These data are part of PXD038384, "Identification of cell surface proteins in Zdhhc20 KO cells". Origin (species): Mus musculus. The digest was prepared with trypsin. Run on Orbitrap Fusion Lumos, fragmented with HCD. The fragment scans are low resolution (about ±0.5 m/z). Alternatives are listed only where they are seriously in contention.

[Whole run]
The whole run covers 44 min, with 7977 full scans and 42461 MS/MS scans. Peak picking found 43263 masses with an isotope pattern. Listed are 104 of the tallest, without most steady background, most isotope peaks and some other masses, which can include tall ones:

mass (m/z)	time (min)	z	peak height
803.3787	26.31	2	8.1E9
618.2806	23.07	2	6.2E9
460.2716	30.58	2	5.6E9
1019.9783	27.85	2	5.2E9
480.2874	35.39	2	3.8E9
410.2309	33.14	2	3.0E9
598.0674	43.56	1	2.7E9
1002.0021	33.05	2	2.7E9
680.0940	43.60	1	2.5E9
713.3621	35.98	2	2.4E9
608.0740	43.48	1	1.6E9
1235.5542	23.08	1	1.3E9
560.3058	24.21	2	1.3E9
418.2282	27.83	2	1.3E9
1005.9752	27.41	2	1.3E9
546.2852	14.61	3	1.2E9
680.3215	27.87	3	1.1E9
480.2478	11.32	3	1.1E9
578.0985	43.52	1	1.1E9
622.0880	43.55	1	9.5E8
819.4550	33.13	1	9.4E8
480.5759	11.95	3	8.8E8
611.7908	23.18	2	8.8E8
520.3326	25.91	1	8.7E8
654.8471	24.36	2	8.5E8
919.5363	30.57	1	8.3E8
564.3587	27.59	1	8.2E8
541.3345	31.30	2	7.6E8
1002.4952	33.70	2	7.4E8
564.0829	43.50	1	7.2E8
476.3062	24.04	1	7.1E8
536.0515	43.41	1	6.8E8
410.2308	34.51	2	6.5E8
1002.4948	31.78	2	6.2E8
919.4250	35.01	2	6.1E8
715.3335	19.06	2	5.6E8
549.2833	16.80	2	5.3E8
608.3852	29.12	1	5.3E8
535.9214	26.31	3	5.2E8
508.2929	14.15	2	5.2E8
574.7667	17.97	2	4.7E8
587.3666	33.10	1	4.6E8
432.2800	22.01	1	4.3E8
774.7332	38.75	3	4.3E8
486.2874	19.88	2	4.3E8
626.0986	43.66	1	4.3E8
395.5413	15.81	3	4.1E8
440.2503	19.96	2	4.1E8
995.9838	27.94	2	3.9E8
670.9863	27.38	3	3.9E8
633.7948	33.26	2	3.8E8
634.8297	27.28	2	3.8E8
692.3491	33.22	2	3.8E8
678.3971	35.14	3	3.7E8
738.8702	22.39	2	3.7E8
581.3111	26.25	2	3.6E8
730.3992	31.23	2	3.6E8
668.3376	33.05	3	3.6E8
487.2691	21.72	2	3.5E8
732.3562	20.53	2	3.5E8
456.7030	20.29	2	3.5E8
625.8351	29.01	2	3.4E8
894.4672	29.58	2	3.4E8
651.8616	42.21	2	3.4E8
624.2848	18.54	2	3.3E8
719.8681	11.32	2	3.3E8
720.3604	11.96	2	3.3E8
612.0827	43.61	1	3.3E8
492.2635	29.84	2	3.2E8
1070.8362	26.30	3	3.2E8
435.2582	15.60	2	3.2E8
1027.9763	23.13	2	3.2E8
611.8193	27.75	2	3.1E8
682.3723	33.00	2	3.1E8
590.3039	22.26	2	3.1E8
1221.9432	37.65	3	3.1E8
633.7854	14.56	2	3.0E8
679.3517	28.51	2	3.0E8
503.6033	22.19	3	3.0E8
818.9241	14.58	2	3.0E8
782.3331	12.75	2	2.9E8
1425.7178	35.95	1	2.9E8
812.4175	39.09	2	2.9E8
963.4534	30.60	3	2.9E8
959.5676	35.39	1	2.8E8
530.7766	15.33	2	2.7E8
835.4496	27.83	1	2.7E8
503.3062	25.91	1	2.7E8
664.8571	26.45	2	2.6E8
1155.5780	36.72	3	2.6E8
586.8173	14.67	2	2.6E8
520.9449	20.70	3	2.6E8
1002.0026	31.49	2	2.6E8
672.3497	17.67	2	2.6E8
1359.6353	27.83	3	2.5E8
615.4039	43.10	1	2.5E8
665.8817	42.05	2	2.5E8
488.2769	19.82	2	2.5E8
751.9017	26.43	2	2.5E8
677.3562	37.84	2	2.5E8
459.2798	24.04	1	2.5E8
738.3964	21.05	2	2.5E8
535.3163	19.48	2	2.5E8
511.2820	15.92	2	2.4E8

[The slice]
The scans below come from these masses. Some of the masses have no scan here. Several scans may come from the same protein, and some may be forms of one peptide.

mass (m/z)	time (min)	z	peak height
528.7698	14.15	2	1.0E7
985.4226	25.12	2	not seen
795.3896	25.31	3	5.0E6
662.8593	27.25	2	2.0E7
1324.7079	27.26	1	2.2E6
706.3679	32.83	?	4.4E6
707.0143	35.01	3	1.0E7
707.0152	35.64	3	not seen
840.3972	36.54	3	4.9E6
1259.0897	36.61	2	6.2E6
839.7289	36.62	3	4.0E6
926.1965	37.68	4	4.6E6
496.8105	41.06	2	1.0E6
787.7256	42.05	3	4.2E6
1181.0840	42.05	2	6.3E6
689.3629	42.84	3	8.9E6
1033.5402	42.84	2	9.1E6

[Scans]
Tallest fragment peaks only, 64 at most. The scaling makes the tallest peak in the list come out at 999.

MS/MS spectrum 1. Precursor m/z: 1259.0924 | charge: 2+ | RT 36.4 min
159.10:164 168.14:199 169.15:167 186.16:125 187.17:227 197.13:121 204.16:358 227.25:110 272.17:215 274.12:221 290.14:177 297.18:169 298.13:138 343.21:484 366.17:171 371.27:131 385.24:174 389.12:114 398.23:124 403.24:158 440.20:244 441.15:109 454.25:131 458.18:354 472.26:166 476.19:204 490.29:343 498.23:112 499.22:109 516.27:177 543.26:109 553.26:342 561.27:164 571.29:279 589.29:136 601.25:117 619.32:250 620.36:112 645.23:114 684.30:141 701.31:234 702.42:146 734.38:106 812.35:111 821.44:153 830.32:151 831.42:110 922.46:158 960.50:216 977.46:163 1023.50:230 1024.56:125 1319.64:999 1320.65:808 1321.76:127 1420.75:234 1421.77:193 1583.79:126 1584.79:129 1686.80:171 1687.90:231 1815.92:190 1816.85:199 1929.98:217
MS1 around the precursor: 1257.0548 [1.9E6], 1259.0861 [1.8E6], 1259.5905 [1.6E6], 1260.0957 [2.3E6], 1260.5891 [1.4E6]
Putative peptide: SVSDSILECYTPAQTTSDEFPVK [very high, 99%]
Explained peaks:
1319.64: y12
1320.65: y12 13C
343.21: y3
458.18: b5-H2O
490.29: y4
571.29: b6-H2O
619.32: y5
1420.75: y13
1023.50: y9
187.17: b2
274.12: b3
476.19: b5
1816.85: y16 13C
1421.77: y13 13C
1815.92: y16
1686.80: y15
472.26: y4-H2O
159.10: a2
561.27: a6
922.46: y8
821.44: y7
684.30: b7-H2O
589.29: b6
371.27: b4-H2O
1584.79: y14 13C
1583.79: y14
1024.56: y9 13C
601.25: y5-H2O
389.12: b4
620.36: y5 13C
831.42: b8
734.38: y6

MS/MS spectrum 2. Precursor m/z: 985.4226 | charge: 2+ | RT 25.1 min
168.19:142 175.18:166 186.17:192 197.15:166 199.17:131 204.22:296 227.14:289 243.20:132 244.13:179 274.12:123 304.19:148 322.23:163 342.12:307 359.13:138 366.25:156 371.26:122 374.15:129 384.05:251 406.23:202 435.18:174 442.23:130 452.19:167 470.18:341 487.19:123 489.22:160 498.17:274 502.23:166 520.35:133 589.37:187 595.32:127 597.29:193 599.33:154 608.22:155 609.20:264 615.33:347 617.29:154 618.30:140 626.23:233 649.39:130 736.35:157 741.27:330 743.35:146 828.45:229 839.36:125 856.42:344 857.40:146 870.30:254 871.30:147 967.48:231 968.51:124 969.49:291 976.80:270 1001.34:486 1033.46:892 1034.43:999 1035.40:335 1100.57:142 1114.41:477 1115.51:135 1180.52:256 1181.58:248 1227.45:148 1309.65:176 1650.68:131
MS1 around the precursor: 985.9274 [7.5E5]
Putative peptide: ATFPEDQFPNSSQN[+0.9840]GACR [low, 55%] / ATFPEDQFPNSSQ[+0.9840]NGACR [low, 40%]
The peaks do not settle the modification site.
Explained peaks under the best match:
1034.43: y10
1033.46: b9
1035.40: y10 13C
406.23: y4
1309.65: y12
175.18: y1
736.35: y7
1650.68: y15
649.39: y6

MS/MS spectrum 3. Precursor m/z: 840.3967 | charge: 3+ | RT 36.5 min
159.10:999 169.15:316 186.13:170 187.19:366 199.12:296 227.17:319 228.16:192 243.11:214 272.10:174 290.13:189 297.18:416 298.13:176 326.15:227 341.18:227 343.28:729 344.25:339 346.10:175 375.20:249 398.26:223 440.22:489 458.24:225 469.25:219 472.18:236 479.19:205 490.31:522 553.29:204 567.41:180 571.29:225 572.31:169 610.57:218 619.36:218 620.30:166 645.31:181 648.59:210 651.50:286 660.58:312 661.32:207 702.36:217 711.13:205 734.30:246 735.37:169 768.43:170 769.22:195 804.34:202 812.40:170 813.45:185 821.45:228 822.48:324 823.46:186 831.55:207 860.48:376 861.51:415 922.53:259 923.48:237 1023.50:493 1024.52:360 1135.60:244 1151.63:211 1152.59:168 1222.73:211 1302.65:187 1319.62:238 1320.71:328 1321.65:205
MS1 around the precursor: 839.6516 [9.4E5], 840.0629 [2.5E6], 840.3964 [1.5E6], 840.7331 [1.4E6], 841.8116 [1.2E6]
Putative peptide: SVSDSILECYTPAQTTSDEFPVK picked at isotope +2 [very high, 99%]
Explained peaks:
159.10: a2
343.28: y3
490.31: y4
1023.50: y9
187.19: b2
1024.52: y9 13C
169.15: b2-H2O
660.58: y12^2
651.50: y12-H2O^2
922.53: y8
734.30: y6
1319.62: y12
821.45: y7
458.24: b5-H2O
571.29: b6-H2O
619.36: y5
702.36: b7
1151.63: y10
1222.73: y11
648.59: b12^2
831.55: b8
711.13: y13^2
804.34: y7-NH3
1302.65: y12-NH3
813.45: b8-H2O
1152.59: y10 13C

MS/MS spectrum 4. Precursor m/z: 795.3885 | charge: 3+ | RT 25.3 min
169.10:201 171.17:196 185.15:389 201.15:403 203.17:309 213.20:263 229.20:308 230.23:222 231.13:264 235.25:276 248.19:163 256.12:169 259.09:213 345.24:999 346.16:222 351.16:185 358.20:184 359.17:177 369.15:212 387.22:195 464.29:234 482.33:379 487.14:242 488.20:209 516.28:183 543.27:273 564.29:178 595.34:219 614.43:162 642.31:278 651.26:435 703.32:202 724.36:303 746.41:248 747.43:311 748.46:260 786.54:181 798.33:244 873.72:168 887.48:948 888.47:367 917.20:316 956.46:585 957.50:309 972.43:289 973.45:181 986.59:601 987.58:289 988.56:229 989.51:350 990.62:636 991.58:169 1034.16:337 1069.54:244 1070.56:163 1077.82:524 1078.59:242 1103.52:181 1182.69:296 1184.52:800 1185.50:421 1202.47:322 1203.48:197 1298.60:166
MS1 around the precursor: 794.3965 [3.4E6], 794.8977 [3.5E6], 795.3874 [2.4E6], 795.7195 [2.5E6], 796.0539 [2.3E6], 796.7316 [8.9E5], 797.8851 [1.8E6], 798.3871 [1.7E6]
Putative peptide: ETSSFSYREDPVVYEIHPTK [very high, 99%]
Explained peaks:
345.24: y3
887.48: y7
1184.52: b10-H2O
990.62: y16^2
986.59: y8
1077.82: y18^2
1185.50: b10-H2O 13C
482.33: y4
888.47: y7 13C
1034.16: y17^2
1202.47: b10
917.20: y15^2
203.17: a2
724.36: y6
1182.69: y10
987.58: y8 13C
231.13: b2
213.20: b2-H2O
464.29: y4-H2O
595.34: y5
1203.48: b10 13C
387.22: b4-H2O
873.72: y14^2
248.19: y2

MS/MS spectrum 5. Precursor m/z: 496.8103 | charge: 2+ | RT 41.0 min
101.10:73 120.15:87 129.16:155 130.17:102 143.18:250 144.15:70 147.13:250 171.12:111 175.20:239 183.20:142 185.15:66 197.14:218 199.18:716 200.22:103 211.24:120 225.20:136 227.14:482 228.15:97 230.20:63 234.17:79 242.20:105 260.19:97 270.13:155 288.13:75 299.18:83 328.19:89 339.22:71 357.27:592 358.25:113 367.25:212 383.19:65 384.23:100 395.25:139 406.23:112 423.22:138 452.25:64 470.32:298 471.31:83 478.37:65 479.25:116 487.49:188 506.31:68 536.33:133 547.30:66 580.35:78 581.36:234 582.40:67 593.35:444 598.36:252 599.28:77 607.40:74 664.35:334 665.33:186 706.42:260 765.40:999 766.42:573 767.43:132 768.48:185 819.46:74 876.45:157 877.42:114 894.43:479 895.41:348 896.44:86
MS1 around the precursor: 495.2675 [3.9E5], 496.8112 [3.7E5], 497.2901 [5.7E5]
Putative peptide: [-17.0265]-QLGLQLPLK [very high, 99%]
Explained peaks:
357.27: y3
470.32: y4
598.36: y5
147.13: y1
581.36: y5-NH3
197.14: a2
367.25: a4
768.48: y7
129.16: y1-H2O
395.25: b4
225.20: b2
358.25: y3 13C
242.20: y2-H2O
260.19: y2
471.31: y4 13C
580.35: y5-H2O
599.28: y5 13C
339.22: y3-H2O
506.31: b5-NH3
582.40: y5-NH3 13C
452.25: y4-H2O

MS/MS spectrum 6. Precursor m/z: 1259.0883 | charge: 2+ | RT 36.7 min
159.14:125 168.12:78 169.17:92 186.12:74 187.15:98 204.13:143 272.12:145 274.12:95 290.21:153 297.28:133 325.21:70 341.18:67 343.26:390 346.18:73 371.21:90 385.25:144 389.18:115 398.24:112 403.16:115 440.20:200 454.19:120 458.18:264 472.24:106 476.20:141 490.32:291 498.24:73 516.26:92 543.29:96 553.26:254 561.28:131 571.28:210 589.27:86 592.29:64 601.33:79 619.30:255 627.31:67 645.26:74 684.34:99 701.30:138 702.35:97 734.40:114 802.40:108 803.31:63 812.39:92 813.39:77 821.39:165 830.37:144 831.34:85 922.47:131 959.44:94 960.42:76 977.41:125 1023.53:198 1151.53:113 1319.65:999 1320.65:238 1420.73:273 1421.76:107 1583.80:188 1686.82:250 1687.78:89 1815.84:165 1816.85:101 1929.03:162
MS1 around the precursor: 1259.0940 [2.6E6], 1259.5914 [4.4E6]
The same precursor as scan 1 and at about the same time. Shared peaks include that scan's y7, y8, y9, y12, y13, y14, y15 and y16.
Putative peptide: SVSDSILECYTPAQTTSDEFPVK [very high, 99%]
Explained peaks:
1319.65: y12
343.26: y3
490.32: y4
1420.73: y13
458.18: b5-H2O
619.30: y5
1686.82: y15
1320.65: y12 13C
571.28: b6-H2O
1023.53: y9
1583.80: y14
1815.84: y16
821.39: y7
1929.03: y17
476.20: b5
561.28: a6
922.47: y8
159.14: a2
389.18: b4
734.40: y6
1151.53: y10
1421.76: y13 13C
472.24: y4-H2O
1816.85: y16 13C
684.34: b7-H2O
187.15: b2
702.35: b7
274.12: b3
169.17: b2-H2O
371.21: b4-H2O
1687.78: y15 13C
589.27: b6
601.33: y5-H2O
325.21: y3-H2O

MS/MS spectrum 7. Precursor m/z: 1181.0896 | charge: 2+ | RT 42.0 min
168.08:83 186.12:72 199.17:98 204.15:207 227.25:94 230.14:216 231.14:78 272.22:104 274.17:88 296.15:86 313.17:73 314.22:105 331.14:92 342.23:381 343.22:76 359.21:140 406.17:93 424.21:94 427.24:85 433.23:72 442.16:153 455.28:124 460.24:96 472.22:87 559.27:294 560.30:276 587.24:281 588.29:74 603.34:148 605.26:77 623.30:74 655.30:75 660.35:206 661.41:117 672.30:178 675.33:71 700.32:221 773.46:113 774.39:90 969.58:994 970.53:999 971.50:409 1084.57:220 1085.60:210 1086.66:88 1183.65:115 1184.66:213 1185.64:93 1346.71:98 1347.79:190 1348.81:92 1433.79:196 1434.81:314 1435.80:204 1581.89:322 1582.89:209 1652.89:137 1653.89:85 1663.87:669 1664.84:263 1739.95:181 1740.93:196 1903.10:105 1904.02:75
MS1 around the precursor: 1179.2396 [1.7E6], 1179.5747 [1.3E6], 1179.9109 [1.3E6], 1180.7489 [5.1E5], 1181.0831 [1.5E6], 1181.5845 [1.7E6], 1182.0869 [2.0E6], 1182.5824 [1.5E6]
Putative peptide: ETTQYSAFSYVDPVITSISPR [very high, 99%]
Explained peaks:
969.58: y9
342.23: y3-NH3
559.27: y5
1084.57: y10
660.35: y6
1433.79: y13
442.16: b4-H2O
359.21: y3
455.28: y4-NH3
661.41: y6 13C
1183.65: y11
773.46: y7
314.22: b3-H2O
272.22: y2
1346.71: y12
460.24: b4
472.22: y4
605.26: b5-H2O
623.30: b5

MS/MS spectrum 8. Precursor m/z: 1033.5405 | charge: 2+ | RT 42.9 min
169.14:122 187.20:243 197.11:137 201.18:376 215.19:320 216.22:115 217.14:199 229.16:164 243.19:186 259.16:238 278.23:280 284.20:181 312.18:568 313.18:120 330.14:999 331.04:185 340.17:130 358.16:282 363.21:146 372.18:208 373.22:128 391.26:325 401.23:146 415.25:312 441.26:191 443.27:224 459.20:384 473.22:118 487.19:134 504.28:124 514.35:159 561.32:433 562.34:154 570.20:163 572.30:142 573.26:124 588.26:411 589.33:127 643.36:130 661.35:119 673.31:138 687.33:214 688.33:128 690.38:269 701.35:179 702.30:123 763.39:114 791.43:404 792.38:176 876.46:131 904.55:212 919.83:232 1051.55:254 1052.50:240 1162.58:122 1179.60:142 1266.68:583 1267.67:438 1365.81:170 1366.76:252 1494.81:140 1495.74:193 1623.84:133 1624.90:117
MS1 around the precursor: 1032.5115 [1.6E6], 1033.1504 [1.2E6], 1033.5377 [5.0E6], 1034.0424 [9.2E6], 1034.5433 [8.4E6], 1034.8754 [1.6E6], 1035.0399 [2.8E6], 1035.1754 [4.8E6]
Putative peptide: ITDIEEVSQFLTEGIIMK [very high, 99%]
Explained peaks:
330.14: b3
1266.68: y11
312.18: b3-H2O
1267.67: y11 13C
561.32: y5
791.43: y7
391.26: y3
215.19: b2
415.25: a4
278.23: y2
690.38: y6
1051.55: y9
187.20: a2
443.27: b4
904.55: y8
701.35: b6
792.38: y7 13C
1365.81: y12
562.34: y5 13C
572.30: b5
1179.60: y10
1494.81: y13
673.31: a6
197.11: b2-H2O
1623.84: y14
504.28: y4
1162.58: b10
1624.90: y14 13C

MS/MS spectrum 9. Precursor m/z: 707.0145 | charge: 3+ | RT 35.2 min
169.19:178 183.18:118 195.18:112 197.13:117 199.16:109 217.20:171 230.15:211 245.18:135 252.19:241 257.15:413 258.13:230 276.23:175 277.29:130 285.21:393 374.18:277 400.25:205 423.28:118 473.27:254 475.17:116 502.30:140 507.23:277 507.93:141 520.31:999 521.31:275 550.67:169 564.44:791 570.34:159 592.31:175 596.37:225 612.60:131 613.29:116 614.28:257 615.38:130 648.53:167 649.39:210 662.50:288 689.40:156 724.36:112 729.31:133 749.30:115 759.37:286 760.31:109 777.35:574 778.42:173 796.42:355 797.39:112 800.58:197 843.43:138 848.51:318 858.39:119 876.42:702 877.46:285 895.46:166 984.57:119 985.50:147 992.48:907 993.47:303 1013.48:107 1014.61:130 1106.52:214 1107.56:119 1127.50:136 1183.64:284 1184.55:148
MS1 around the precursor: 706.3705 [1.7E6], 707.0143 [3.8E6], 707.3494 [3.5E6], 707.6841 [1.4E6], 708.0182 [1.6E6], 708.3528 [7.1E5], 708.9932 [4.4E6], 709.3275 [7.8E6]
Putative peptide: HFDLTYVHNPVFEPFEK [very high, 99%]
Explained peaks:
520.31: y4
992.48: y8
564.44: b9^2
876.42: b7
777.35: b6
257.15: a2
285.21: b2
796.42: y6
993.47: y8 13C
662.50: b11^2
759.37: b6-H2O
507.23: b8^2
521.31: y4 13C
614.28: b5
596.37: b5-H2O
1106.52: y9
649.39: y5
400.25: b3
800.58: b13^2
276.23: y2
778.42: b6 13C
895.46: y7
502.30: y4-H2O
1127.50: b9
612.60: y15^3 or b10^2
615.38: b5 13C
1107.56: y9 13C
858.39: b7-H2O
423.28: y3
797.39: y6 13C
760.31: b6-H2O 13C
1013.48: b8

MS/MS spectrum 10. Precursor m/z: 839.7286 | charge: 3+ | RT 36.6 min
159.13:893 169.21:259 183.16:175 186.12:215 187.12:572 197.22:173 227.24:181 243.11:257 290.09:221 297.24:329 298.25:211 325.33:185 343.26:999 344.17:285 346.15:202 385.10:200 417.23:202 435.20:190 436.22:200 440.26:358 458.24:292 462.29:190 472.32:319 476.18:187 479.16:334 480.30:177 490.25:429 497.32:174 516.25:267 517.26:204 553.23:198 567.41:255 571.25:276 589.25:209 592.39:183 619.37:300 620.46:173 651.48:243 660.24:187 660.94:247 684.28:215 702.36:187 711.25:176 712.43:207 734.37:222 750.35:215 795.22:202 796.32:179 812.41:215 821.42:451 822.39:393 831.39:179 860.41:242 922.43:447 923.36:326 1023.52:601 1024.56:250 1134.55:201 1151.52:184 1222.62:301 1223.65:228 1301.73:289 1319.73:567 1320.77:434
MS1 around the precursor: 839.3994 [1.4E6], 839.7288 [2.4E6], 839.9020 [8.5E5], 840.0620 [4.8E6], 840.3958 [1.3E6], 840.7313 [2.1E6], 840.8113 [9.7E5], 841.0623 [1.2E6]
Same neutral mass as scan 6, in a different charge state and at about the same time. Recurring here: that scan's y4, y5, y6, y7, y8, y9, y10 and y12.
Putative peptide: SVSDSILECYTPAQTTSDEFPVK [very high, 99%]
Explained peaks:
343.26: y3
159.13: a2
1023.52: y9
187.12: b2
1319.73: y12
821.42: y7
922.43: y8
1320.77: y12 13C
490.25: y4
923.36: y8 13C
472.32: y4-H2O
1222.62: y11
619.37: y5
458.24: b5-H2O
571.25: b6-H2O
169.21: b2-H2O
1024.56: y9 13C
651.48: y12-H2O^2
1223.65: y11 13C
734.37: y6
684.28: b7-H2O or b13^2
589.25: b6
1134.55: y10-NH3
702.36: b7
660.24: y12^2
476.18: b5
325.33: y3-H2O
1151.52: y10
831.39: b8
711.25: y13^2

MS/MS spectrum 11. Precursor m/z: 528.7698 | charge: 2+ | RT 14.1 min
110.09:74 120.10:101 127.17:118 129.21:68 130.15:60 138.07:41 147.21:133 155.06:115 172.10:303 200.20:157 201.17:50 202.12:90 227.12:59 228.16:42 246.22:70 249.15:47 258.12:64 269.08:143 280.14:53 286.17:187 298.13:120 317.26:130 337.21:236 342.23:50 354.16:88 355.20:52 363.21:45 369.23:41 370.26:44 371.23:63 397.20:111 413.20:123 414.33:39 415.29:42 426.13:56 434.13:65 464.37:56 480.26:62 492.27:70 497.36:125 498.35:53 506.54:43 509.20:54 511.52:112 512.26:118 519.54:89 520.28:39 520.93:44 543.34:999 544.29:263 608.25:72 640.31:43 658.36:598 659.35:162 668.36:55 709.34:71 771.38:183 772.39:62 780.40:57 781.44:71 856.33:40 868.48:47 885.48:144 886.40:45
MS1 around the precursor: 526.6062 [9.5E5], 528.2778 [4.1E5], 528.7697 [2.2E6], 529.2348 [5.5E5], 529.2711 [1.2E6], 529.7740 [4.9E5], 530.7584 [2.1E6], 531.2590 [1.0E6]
Putative peptide: GNNIDPEAVK [very high, 99%]
Explained peaks:
543.34: y5
658.36: y6
172.10: b2
544.29: y5 13C
286.17: b3
771.38: y7
659.35: y6 13C
885.48: y8
269.08: b3-NH3
147.21: y1
317.26: y3
155.06: b2-NH3
246.22: y2
129.21: y1-H2O
258.12: a3
371.23: a4
772.39: y7 13C
868.48: y8-NH3
886.40: y8 13C
640.31: y6-H2O

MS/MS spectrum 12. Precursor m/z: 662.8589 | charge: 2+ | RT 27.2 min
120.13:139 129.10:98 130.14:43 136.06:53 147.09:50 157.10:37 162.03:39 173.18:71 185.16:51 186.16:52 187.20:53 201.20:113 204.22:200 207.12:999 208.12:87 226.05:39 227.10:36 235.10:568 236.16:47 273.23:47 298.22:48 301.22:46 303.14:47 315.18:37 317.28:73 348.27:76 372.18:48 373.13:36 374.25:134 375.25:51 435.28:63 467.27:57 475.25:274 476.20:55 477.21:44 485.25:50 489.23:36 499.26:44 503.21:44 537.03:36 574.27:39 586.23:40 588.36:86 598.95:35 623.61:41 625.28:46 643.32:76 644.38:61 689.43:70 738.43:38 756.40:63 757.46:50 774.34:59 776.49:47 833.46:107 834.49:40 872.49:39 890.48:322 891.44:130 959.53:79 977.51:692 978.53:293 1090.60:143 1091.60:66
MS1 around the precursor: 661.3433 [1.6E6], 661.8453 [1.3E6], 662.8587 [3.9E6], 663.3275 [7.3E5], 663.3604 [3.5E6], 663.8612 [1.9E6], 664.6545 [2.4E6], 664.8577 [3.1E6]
Putative peptide: SFISGGSTITGIGK [very high, 99%]
Explained peaks:
207.12: a2
977.51: y11
235.10: b2
890.48: y10
978.53: y11 13C
475.25: y5
204.22: y2
1090.60: y12
120.13: imm. F
374.25: y4
891.44: y10 13C
833.46: y9
129.10: y1-H2O
588.36: y6
959.53: y11-H2O
348.27: b3
317.28: y3
689.43: y7
1091.60: y12 13C
435.28: b4
476.20: y5 13C
187.20: y2-NH3
186.16: y2-H2O
147.09: y1
776.49: y8
834.49: y9 13C
872.49: y10-H2O
489.23: y11^2

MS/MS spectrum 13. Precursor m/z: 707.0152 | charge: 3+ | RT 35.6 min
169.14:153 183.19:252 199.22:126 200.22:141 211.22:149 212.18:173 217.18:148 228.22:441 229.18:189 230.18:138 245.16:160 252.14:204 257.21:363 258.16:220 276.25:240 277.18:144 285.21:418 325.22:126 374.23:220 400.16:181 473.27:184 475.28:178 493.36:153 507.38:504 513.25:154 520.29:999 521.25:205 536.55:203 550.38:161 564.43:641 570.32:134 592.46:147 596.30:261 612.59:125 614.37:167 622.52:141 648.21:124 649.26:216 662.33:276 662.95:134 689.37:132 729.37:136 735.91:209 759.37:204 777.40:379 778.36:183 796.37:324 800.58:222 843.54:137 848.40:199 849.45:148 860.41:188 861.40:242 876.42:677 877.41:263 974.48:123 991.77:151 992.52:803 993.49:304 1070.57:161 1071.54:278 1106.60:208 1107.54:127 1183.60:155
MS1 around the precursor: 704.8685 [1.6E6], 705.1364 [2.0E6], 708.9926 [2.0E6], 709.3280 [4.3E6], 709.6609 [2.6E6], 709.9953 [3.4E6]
Same precursor as scan 9 and at about the same time. Recurring here: that scan's b11^2, b13^2, y2, y4, y5, y6, y8 and y9.
Putative peptide: HFDLTYVHNPVFEPFEK [very high, 99%]
Explained peaks:
520.29: y4
992.52: y8
876.42: b7
564.43: b9^2
507.38: b8^2
285.21: b2
777.40: b6
257.21: a2 or b4^2
796.37: y6
993.49: y8 13C
662.33: b11^2
596.30: b5-H2O
276.25: y2
800.58: b13^2
649.26: y5
735.91: b12^2
1106.60: y9
521.25: y4 13C
759.37: b6-H2O
536.55: y13^3
860.41: y14^2
400.16: b3
212.18: y3^2
614.37: b5
513.25: b4
991.77: y16^2
622.52: y10^2
1107.54: y9 13C
325.22: y5^2
974.48: y8-H2O

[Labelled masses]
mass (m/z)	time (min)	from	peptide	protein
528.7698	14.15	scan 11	GNNIDPEAVK	Met
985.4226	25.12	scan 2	ATFPEDQFPNSSQN[+0.9840]GACR (site uncertain)	Met
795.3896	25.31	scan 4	ETSSFSYREDPVVYEIHPTK	Met
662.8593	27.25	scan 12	SFISGGSTITGIGK	Met
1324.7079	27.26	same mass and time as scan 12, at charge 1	SFISGGSTITGIGK	Met
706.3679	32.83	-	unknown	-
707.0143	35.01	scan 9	HFDLTYVHNPVFEPFEK	Met
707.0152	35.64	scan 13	HFDLTYVHNPVFEPFEK	Met
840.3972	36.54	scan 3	SVSDSILECYTPAQTTSDEFPVK picked at isotope +2	Met
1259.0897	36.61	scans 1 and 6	SVSDSILECYTPAQTTSDEFPVK	Met
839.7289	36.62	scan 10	SVSDSILECYTPAQTTSDEFPVK	Met
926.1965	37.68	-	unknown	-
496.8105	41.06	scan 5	[-17.0265]-QLGLQLPLK	Met
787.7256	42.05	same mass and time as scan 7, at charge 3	ETTQYSAFSYVDPVITSISPR	Met
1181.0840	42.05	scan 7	ETTQYSAFSYVDPVITSISPR	Met
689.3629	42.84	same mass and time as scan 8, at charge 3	ITDIEEVSQFLTEGIIMK	Met
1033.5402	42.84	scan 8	ITDIEEVSQFLTEGIIMK	Met

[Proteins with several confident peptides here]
- Scans 1, 2, 3, 4, 5, 6, 7, 8, 9, 10, 11, 12 and 13: 9 peptides of Hepatocyte growth factor receptor (Met, P16056). These scans cover residues 644-664, 700-722, 731-764, 807-815, 829-845, 861-870, 1003-1020 and 1113-1130 of its 1379 residues.